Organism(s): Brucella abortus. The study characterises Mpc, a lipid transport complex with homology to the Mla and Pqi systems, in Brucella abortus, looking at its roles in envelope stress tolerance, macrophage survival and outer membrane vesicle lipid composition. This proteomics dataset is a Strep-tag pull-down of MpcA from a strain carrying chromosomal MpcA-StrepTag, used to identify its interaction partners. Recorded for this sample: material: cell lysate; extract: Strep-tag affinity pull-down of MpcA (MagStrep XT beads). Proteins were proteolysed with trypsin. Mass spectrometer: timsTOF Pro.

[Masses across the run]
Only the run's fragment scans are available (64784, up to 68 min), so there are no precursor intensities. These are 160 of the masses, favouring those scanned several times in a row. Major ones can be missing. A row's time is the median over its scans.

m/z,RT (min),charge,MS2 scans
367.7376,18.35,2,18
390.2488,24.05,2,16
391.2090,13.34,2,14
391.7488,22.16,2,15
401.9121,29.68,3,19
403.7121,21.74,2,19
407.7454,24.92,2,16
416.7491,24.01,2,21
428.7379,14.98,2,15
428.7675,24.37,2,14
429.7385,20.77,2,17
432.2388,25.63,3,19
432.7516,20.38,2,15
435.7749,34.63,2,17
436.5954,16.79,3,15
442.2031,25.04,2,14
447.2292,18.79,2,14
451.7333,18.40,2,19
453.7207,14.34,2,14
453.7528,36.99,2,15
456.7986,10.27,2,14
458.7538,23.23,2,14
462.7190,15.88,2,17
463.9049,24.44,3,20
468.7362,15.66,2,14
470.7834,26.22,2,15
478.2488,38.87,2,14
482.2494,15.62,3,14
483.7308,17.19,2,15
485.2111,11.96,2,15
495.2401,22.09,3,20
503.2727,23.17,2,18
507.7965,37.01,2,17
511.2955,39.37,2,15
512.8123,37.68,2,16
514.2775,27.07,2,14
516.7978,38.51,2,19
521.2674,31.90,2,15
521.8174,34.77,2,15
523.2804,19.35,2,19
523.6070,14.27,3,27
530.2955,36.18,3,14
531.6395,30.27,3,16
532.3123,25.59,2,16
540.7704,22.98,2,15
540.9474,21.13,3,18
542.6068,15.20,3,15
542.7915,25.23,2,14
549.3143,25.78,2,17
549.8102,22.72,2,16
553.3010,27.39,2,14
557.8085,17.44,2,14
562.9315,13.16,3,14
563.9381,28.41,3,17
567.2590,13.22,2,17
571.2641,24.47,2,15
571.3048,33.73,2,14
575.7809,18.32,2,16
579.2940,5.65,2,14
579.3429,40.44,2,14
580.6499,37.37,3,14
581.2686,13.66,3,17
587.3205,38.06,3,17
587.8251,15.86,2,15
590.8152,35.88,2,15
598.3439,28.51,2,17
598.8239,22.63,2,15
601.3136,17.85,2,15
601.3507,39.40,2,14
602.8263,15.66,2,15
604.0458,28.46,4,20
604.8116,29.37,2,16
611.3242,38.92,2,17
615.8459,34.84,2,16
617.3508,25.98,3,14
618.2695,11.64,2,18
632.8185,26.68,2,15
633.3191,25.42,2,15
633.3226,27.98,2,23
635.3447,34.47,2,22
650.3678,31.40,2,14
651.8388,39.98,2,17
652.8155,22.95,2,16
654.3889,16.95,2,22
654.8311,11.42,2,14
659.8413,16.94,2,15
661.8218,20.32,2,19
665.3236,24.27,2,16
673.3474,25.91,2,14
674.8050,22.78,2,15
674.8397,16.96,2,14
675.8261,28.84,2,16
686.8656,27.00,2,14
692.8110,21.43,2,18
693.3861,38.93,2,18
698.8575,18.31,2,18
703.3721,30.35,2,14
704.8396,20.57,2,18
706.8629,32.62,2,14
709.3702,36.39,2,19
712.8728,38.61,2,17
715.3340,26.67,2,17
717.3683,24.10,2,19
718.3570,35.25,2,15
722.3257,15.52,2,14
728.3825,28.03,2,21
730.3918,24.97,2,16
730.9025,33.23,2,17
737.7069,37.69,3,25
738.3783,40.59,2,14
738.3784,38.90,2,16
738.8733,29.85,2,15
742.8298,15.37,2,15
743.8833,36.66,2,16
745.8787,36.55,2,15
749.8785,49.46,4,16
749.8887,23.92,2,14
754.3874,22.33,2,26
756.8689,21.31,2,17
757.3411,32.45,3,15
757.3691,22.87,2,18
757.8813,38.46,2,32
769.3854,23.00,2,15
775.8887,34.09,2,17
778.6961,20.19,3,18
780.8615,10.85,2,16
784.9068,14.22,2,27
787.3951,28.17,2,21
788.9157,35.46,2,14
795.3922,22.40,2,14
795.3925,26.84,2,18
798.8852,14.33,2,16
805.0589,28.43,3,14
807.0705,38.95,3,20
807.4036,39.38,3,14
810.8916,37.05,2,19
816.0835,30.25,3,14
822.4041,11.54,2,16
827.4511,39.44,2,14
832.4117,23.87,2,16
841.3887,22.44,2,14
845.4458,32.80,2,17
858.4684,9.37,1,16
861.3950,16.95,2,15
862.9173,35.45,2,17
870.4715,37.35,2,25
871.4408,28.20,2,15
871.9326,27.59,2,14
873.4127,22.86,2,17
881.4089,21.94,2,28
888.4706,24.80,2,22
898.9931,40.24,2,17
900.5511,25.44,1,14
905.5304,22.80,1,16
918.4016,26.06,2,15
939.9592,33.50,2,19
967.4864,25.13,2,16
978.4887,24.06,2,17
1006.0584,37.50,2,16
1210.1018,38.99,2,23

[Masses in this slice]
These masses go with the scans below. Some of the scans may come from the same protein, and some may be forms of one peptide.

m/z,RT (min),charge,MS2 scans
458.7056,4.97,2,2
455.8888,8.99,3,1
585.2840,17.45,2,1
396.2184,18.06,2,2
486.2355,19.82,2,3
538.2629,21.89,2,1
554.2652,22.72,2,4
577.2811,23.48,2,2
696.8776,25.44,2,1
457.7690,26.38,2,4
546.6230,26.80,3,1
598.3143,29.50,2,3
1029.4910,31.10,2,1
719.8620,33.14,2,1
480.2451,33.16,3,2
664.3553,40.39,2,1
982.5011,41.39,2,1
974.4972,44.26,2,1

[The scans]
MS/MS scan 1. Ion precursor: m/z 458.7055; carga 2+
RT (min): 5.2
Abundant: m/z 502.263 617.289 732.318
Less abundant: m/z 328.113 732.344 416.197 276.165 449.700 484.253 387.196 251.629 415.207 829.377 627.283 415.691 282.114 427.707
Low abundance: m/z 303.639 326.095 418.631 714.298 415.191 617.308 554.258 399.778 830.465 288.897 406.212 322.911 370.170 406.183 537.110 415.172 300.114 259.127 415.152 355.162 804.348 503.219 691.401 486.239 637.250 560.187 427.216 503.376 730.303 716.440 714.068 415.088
Interpretation: SPDDPETR
ID confidence: 0.99
From: Cbb3-type cytochrome c oxidase subunit (ccoP, Q57F00)
Ion assignments: 276.17 [y2]; 282.11 [b3-H2O]; 300.11 [b3]; 328.11 [int. PDD]; 387.20 [y3-H2O]; 406.18 [y7-H2O^2]; 415.15 [b4]; 415.19 [y7^2]; 449.70 [precursor-H2O^2]; 484.25 [y4-H2O]; 502.26 [y4]; 617.29 [y5]; 714.30 [y6-H2O]; 732.32 [y6]; 829.38 [y7]

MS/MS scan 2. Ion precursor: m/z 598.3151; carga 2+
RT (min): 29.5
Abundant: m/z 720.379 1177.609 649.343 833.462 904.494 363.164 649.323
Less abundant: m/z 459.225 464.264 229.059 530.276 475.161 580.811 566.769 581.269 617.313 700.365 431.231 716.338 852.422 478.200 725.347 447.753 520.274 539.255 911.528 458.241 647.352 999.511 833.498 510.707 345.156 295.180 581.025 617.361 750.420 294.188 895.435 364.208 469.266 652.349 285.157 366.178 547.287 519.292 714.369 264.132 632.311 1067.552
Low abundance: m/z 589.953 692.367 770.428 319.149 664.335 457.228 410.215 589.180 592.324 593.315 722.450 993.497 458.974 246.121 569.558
Interpretation: QYAIAGGAAAFR
ID confidence: 0.99
From: Cbb3-type cytochrome c oxidase subunit (ccoP, Q57F00)
Ion assignments: 264.13 [a2]; 345.16 [b3-H2O]; 363.16 [b3]; 458.24 [b4-H2O]; 459.23 [b4-NH3]; 464.26 [y4]; 519.29 [a5]; 547.29 [b5]; 592.32 [y6]; 632.31 [y7-NH3]; 649.34 [y7]; 714.37 [b8-H2O]; 720.38 [y8]; 833.46 [y9]; 904.49 [y10]; 1067.55 [y11]

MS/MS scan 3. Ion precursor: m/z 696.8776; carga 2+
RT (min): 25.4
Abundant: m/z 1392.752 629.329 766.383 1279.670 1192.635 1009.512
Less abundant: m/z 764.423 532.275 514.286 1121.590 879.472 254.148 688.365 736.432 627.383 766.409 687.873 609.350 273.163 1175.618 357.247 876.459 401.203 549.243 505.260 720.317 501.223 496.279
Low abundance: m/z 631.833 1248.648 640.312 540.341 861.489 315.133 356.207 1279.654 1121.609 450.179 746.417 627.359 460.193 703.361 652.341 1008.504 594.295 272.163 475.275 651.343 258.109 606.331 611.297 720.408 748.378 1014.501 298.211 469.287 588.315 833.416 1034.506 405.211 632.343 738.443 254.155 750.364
Interpretation: LSALELHPQDAAK
ID confidence: 0.99
From: Ribosomal RNA large subunit methyltransferase J (rlmJ, Q57E35)
Ion assignments: 254.15 [b3-H2O]; 258.11 [int. DAA]; 272.16 [b3]; 315.13 [int. QDA]; 401.20 [int. SALE]; 496.28 [b5-H2O]; 514.29 [b5]; 532.28 [y5]; 588.32 [b11^2]; 609.35 [b6-H2O]; 627.38 [b6]; 629.33 [y6]; 631.83 [y12-NH3^2]; 687.87 [precursor-H2O^2]; 688.37 [precursor-NH3^2]; 746.42 [b7-H2O]; 748.38 [y7-H2O]; 764.42 [b7]; 766.38 [y7]; 861.49 [b8]; 879.47 [y8]; 1008.50 [y9]; 1121.59 [y10]; 1175.62 [b11]; 1192.64 [y11]; 1279.67 [y12]; 1392.75 [precursor]

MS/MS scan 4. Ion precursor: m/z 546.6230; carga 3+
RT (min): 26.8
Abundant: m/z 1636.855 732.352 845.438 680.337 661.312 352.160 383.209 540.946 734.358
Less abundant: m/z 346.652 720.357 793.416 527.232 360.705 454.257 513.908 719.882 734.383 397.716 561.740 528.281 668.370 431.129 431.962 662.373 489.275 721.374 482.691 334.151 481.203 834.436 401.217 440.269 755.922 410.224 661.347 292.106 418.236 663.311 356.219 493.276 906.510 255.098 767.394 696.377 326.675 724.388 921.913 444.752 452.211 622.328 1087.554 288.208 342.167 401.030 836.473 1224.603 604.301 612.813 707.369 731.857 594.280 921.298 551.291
Interpretation: AKDVHEILADEELR
ID confidence: 0.99
From: Cbb3-type cytochrome c oxidase subunit (ccoP, Q57F00)
Ion assignments: 288.21 [y2]; 352.16 [int. DVH]; 356.22 [int. EIL]; 444.75 [b8-H2O^2]; 481.20 [int. DVHE]; 489.28 [b9^2]; 493.28 [int. HEIL]; 528.28 [y4-H2O]; 540.95 [precursor-NH3^3]; 551.29 [b5]; 604.30 [y10-NH3^2]; 612.81 [y10^2]; 661.31 [y5]; 663.31 [b6-NH3]; 680.34 [b6]; 732.35 [y6]; 793.42 [b7]; 845.44 [y7]; 906.51 [b8]; 1087.55 [y9]; 1224.60 [y10]

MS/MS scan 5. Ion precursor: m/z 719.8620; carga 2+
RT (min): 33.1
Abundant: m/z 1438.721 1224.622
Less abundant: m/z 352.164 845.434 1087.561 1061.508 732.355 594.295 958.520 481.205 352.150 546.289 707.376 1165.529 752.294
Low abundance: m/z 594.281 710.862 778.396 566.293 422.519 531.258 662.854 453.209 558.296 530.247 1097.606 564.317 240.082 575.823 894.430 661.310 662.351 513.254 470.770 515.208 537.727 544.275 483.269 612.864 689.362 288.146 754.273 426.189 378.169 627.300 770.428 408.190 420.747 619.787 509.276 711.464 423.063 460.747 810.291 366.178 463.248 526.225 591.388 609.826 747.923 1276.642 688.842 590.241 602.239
Relative to scan 4, the neutral mass is about 199.14 Da lighter. Recurring here: scan 4's y5, y6, y7, y9 and y10. Moved by the same mass: that scan's b6 to 481.21 (b4 here), b8 to 707.38 (b6 here).
Interpretation: DVHEILADEELR
ID confidence: 0.99
From: Cbb3-type cytochrome c oxidase subunit (ccoP, Q57F00)
Ion assignments: 352.16 [b3]; 366.18 [int. VHE]; 453.21 [a4]; 481.21 [b4]; 544.28 [y9^2]; 546.29 [y4]; 566.29 [a5]; 594.30 [b5]; 661.31 [y5]; 662.35 [y11^2]; 662.85 [y11^2+i]; 689.36 [b6-H2O]; 707.38 [b6]; 710.86 [precursor-H2O^2]; 732.36 [y6]; 778.40 [b7]; 845.43 [y7]; 958.52 [y8]; 1087.56 [y9]; 1224.62 [y10]; 1438.72 [precursor]

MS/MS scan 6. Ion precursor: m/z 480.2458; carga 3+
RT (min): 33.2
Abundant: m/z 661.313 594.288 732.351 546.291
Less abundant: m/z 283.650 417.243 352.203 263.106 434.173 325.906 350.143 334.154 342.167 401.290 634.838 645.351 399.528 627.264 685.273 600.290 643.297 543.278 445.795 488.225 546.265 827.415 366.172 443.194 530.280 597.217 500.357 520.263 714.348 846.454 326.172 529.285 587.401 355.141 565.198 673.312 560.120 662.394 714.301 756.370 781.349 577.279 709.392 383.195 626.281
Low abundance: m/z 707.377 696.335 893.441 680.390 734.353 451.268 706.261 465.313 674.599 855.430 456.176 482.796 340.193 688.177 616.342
The same neutral mass as scan 5, in a different charge state and at about the same time. Recurring here: that scan's b5, b6, y4, y5 and y6.
Interpretation: DVHEILADEELR
ID confidence: 0.90
From: Cbb3-type cytochrome c oxidase subunit (ccoP, Q57F00)
Ion assignments: 334.15 [b3-H2O]; 417.24 [y3]; 546.29 [y4]; 594.29 [b5]; 643.30 [y5-H2O]; 661.31 [y5]; 707.38 [b6]; 714.35 [y6-H2O]; 732.35 [y6]; 827.42 [y7-H2O]; 893.44 [b8]

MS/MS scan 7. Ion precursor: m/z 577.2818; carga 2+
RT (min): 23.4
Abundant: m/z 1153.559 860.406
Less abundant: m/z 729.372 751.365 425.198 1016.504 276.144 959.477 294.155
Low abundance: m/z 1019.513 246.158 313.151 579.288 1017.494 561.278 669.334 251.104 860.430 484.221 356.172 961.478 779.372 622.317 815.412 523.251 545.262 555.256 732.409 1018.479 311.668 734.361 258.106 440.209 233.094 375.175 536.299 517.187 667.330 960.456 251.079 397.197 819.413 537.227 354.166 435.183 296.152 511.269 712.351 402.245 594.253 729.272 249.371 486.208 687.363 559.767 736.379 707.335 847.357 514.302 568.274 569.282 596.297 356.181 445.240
Interpretation: HGVMPAWEAR
ID confidence: 0.99
From: Cbb3-type cytochrome c oxidase subunit (ccoP, Q57F00)
Ion assignments: 246.16 [y2]; 276.14 [b3-H2O]; 294.16 [b3]; 356.18 [y6-H2O^2]; 425.20 [b4]; 484.22 [int. PAWE]; 555.26 [int. PAWEA]; 561.28 [y4]; 568.27 [precursor-H2O^2]; 712.35 [y6-NH3]; 729.37 [y6]; 779.37 [b7]; 860.41 [y7]; 959.48 [y8]; 1016.50 [y9]; 1153.56 [precursor]

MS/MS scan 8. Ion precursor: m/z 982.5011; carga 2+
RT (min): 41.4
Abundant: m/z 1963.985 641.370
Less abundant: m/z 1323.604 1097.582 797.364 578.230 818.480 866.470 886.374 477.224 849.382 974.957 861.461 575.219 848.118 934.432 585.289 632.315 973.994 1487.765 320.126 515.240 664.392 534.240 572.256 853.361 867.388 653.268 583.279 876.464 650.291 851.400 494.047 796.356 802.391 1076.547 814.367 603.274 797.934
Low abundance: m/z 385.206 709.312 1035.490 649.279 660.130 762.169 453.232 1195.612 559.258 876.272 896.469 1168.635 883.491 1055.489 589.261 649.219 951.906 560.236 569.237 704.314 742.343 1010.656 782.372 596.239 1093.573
Interpretation: LSEM[Oxidation]TAFADVLEPQQIR
ID confidence: 0.90
From: Cbb3-type cytochrome c oxidase subunit (ccoP, Q57F00)
Ion assignments: 320.13 [int. M[Oxidation]TA]; 560.24 [b5-H2O]; 641.37 [y5]; 649.28 [b6]; 796.36 [b7]; 849.38 [b8-H2O]; 866.47 [y7-NH3]; 867.39 [b8]; 883.49 [y7]; 973.99 [precursor-NH3^2]; 1097.58 [y9]; 1168.64 [y10]; 1323.60 [b12]; 1487.77 [y13]

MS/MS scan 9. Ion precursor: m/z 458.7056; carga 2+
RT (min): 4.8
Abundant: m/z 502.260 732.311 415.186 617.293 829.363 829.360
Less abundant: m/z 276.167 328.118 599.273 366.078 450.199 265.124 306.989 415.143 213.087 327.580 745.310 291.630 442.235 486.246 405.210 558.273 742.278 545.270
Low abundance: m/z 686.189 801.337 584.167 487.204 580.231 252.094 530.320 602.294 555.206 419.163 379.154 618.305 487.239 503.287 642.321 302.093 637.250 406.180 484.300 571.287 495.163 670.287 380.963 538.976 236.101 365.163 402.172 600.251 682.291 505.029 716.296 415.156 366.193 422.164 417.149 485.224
The same precursor as scan 1 and at about the same time. Recurring here: scan 1's b4, y2, y4, y5, y6, y7 and y7^2.
Interpretation: SPDDPETR
ID confidence: 0.99
From: Cbb3-type cytochrome c oxidase subunit (ccoP, Q57F00)
Ion assignments: 213.09 [int. PD]; 276.17 [y2]; 405.21 [y3]; 406.18 [y7-H2O^2]; 415.14 [b4]; 415.19 [y7^2]; 450.20 [precursor-NH3^2]; 502.26 [y4]; 599.27 [y5-H2O]; 600.25 [y5-NH3]; 617.29 [y5]; 732.31 [y6]; 742.28 [b7]; 829.36 [y7]

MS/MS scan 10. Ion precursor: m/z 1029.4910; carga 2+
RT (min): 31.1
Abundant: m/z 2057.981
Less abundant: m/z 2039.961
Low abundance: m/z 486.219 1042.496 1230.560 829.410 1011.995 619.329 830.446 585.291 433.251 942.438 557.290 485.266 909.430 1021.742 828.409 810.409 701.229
Interpretation: QIDEVSGVSTTGHEWDGIK
ID confidence: 0.60
From: Cbb3-type cytochrome c oxidase subunit (ccoP, Q57F00), if the peptide is right
Ion assignments: 486.22 [b4]; 557.29 [a5]; 585.29 [b5]; 828.41 [b8]; 1042.50 [y9]; 2057.98 [precursor]

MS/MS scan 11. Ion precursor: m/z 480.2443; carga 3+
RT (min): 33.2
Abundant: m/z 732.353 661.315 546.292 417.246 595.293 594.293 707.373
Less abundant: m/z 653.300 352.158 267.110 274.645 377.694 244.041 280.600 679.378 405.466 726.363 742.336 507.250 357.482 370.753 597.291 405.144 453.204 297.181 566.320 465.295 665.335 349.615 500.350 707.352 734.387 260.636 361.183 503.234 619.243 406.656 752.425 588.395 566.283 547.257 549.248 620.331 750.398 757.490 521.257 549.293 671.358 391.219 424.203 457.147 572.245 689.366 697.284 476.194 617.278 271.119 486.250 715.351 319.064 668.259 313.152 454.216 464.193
The same neutral mass as scan 5, at another charge and at about the same time. Recurring here: scan 5's b3, b5, b6, y4, y5 and y6.
Interpretation: DVHEILADEELR
ID confidence: 0.99
From: Cbb3-type cytochrome c oxidase subunit (ccoP, Q57F00)
Ion assignments: 352.16 [b3]; 417.25 [y3]; 546.29 [y4]; 594.29 [b5]; 661.32 [y5]; 679.38 [a6]; 689.37 [b6-H2O]; 707.37 [b6]; 732.35 [y6]

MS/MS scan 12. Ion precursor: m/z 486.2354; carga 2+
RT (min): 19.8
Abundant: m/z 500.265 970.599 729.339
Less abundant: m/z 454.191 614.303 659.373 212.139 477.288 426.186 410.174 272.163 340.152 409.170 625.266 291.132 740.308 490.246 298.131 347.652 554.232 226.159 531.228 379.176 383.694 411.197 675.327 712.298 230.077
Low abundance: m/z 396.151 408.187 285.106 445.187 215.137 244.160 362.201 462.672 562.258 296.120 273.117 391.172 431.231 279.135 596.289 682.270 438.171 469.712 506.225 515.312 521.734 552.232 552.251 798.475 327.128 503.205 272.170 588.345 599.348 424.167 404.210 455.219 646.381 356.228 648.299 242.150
Interpretation: ELDNPMPR
ID confidence: 0.99
From: Cbb3-type cytochrome c oxidase subunit (ccoP, Q57F00)
Ion assignments: 215.14 [a2]; 272.17 [y2]; 327.13 [int. DNP]; 340.15 [b3-H2O]; 454.19 [b4-H2O]; 500.27 [y4]; 552.23 [b5-NH3]; 614.30 [y5]; 712.30 [y6-NH3]; 729.34 [y6]

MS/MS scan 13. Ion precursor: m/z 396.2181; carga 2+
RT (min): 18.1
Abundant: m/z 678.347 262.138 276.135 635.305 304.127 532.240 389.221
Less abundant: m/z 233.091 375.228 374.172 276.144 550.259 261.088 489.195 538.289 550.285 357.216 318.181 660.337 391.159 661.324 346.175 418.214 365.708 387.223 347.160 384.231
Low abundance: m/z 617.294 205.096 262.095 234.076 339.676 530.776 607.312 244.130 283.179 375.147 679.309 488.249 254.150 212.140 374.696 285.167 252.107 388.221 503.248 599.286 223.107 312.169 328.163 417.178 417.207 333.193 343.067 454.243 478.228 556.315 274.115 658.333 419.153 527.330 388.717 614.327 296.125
Interpretation: none found

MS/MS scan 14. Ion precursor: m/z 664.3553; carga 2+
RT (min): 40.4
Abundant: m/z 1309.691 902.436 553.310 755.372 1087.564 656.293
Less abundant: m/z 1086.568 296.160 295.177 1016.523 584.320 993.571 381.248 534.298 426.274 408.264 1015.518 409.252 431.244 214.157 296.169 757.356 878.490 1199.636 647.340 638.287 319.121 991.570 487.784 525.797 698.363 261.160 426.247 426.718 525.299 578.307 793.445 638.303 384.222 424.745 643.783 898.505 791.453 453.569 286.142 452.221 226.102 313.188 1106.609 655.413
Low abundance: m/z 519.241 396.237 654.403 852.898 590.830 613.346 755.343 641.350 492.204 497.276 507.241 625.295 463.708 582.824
Interpretation: QLAIFVHSLGGGE
ID confidence: 0.99
From: Cbb3-type cytochrome c oxidase subunit (ccoP, Q57F00)
Ion assignments: 214.16 [a2]; 261.16 [int. IF]; 295.18 [b3-H2O]; 296.16 [b3-NH3]; 313.19 [b3]; 319.12 [y4]; 396.24 [b7-H2O^2]; 408.26 [b4-H2O]; 409.25 [b4-NH3]; 426.27 [b4]; 519.24 [y6]; 525.30 [b10-NH3^2]; 525.80 [b10-NH3^2+i]; 553.31 [b11-H2O^2]; 590.83 [b12^2]; 638.29 [y7-H2O]; 654.40 [b6-H2O]; 656.29 [y7]; 755.37 [y8]; 791.45 [b7-H2O]; 878.49 [b8-H2O]; 902.44 [y9]; 991.57 [b9-H2O]; 1015.52 [y10]; 1086.57 [y11]; 1106.61 [b11-NH3]; 1199.64 [y12]

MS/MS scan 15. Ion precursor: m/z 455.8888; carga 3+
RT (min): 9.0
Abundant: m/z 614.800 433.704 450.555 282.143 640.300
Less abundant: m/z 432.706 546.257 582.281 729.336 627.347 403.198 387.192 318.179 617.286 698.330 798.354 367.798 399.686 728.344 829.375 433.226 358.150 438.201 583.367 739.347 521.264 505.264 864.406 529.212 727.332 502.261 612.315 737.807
Relative to scan 9, this peptide measures about 449.25 Da heavier. Recurring here: scan 9's y4, y5 and y7. Moved by the same mass: scan 9's b4 to 864.41 (b8 here).
Interpretation: HGVRSPDDPETR
ID confidence: 0.90
From: Cbb3-type cytochrome c oxidase subunit (ccoP, Q57F00)
Ion assignments: 358.15 [y6-NH3^2]; 387.19 [y3-H2O]; 432.71 [b8^2]; 433.23 [b4-NH3]; 502.26 [y4]; 614.80 [y11^2]; 617.29 [y5]; 829.38 [y7]; 864.41 [b8]

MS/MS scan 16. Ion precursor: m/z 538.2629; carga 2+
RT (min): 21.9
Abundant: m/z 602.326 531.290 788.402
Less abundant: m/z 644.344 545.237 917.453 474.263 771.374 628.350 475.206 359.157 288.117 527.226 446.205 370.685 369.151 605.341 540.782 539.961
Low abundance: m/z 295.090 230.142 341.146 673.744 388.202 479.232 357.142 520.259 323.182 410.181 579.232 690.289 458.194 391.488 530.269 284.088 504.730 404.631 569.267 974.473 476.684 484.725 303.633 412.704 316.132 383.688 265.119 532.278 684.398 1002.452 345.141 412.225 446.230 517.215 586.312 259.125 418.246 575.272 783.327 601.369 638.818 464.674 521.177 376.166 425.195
Interpretation: TGEWAGGIER
ID confidence: 0.99
From: Ribosomal RNA large subunit methyltransferase J (rlmJ, Q57E35)
Ion assignments: 288.12 [b3]; 316.13 [int. EW]; 474.26 [y4]; 479.23 [y9-NH3^2]; 527.23 [b5-H2O]; 531.29 [y5]; 545.24 [b5]; 602.33 [y6]; 771.37 [y7-NH3]; 788.40 [y7]; 917.45 [y8]; 974.47 [y9]

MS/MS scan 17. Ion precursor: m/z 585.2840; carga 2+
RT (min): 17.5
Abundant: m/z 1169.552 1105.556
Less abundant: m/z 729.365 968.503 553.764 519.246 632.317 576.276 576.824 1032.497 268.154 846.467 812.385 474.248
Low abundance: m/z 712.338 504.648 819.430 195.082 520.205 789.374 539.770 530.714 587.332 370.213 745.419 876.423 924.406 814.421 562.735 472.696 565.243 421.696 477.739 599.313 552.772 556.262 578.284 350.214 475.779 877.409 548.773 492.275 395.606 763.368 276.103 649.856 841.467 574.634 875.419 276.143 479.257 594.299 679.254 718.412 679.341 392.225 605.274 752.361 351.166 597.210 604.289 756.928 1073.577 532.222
Interpretation: HGVM[Oxidation]PAWEAR
ID confidence: 0.90
From: Cbb3-type cytochrome c oxidase subunit (ccoP, Q57F00)
Ion assignments: 276.14 [b3-H2O]; 474.25 [b5-CH4SO]; 576.28 [precursor-H2O^2]; 632.32 [y5]; 712.34 [y6-NH3]; 729.37 [y6]; 924.41 [b8]; 1032.50 [y9]; 1169.55 [precursor]

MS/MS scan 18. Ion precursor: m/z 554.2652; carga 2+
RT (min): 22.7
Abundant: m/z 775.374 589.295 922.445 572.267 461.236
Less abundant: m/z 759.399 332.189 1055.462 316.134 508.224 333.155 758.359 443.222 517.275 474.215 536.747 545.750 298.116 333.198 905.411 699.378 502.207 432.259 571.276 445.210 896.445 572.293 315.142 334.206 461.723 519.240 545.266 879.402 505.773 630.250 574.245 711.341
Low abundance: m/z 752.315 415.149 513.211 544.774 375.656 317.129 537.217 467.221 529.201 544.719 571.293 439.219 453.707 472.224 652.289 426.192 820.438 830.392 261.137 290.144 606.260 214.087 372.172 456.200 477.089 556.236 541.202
Interpretation: GQFWQENAK
ID confidence: 0.99
From: Cbb3-type cytochrome c oxidase subunit (ccoP, Q57F00)
Ion assignments: 315.14 [b3-H2O]; 316.13 [b3-NH3]; 332.19 [y3]; 333.16 [b3]; 443.22 [y4-H2O]; 461.24 [y4]; 461.72 [y7^2]; 502.21 [b4-NH3]; 519.24 [b4]; 545.27 [precursor-H2O^2]; 545.75 [precursor-NH3^2]; 571.28 [y5-H2O]; 572.27 [y5-NH3]; 589.30 [y5]; 758.36 [y6-NH3]; 775.37 [y6]; 905.41 [y7-NH3]; 922.45 [y7]

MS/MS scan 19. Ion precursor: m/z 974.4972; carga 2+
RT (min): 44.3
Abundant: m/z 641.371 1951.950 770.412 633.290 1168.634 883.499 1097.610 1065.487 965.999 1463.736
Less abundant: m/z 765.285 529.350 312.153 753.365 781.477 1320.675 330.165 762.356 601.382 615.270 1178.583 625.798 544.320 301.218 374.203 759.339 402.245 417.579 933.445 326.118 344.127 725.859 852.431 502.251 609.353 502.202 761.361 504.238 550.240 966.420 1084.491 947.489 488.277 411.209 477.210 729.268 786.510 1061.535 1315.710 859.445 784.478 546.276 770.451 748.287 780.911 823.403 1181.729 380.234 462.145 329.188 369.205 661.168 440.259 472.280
Compared with scan 8, the neutral mass is about 16.01 Da lighter. The peaks in common include that scan's y5, y7 and y10.
Interpretation: LSEMTAFADVLEPQQIR
ID confidence: 0.99
From: Cbb3-type cytochrome c oxidase subunit (ccoP, Q57F00)
Ion assignments: 312.15 [b3-H2O]; 330.17 [b3]; 544.32 [y4]; 615.27 [b6-H2O]; 633.29 [b6]; 641.37 [y5]; 762.36 [b7-H2O]; 770.41 [y6]; 883.50 [y7]; 966.42 [b9]; 1065.49 [b10]; 1097.61 [y9]; 1168.63 [y10]; 1178.58 [b11]; 1315.71 [y11]

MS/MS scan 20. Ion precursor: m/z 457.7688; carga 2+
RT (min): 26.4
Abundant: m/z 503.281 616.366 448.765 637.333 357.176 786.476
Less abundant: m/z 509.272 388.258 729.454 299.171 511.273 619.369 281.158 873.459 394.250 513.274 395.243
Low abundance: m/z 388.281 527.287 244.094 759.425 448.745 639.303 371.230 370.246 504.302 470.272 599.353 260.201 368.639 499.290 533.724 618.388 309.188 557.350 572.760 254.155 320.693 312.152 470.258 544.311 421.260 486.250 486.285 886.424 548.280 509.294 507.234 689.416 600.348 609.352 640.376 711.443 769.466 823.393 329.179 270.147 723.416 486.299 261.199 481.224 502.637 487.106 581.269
Interpretation: QGIIDQIK
ID confidence: 0.99
From: Cbb3-type cytochrome c oxidase subunit (ccoP, Q57F00)
Ion assignments: 244.09 [int. DQ]; 260.20 [y2]; 281.16 [b3-H2O]; 299.17 [b3]; 357.18 [int. IDQ]; 370.25 [y3-H2O]; 371.23 [y3-NH3]; 388.26 [y3]; 394.25 [b4-H2O]; 448.77 [precursor-H2O^2]; 486.25 [y4-NH3]; 499.29 [a5]; 503.28 [y4]; 509.27 [b5-H2O]; 527.29 [b5]; 616.37 [y5]; 637.33 [b6-H2O]; 711.44 [y6-H2O]; 729.45 [y6]; 786.48 [y7]

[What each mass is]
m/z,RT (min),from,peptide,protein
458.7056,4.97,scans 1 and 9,SPDDPETR,ccoP
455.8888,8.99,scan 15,HGVRSPDDPETR,ccoP
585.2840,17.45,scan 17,HGVM[Oxidation]PAWEAR,ccoP
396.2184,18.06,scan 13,no label,-
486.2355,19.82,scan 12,ELDNPMPR,ccoP
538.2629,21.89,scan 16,TGEWAGGIER,rlmJ
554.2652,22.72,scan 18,GQFWQENAK,ccoP
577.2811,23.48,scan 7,HGVMPAWEAR,ccoP
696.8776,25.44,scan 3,LSALELHPQDAAK,rlmJ
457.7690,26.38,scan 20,QGIIDQIK,ccoP
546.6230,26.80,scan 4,AKDVHEILADEELR,ccoP
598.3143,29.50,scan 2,QYAIAGGAAAFR,ccoP
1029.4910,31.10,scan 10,QIDEVSGVSTTGHEWDGIK (uncertain),"ccoP, if the peptide is right"
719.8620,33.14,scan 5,DVHEILADEELR,ccoP
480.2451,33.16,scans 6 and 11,DVHEILADEELR,ccoP
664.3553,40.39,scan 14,QLAIFVHSLGGGE,ccoP
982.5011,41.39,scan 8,LSEM[Oxidation]TAFADVLEPQQIR,ccoP
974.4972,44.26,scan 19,LSEMTAFADVLEPQQIR,ccoP

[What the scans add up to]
- Scans 1, 2, 4, 5, 6, 7, 8, 9, 11, 12, 14, 15, 17, 18, 19 and 20: 11 peptides of Cbb3-type cytochrome c oxidase subunit (ccoP, Q57F00). These scans cover residues 24-31, 71-79, 85-118, 158-186, 258-267 and 275-287 of its 287 residues. Scan 10 may belong here too.
- Scans 3 and 16: 2 peptides of Ribosomal RNA large subunit methyltransferase J (rlmJ, Q57E35). These scans cover residues 57-66 and 120-132 of its 290 residues.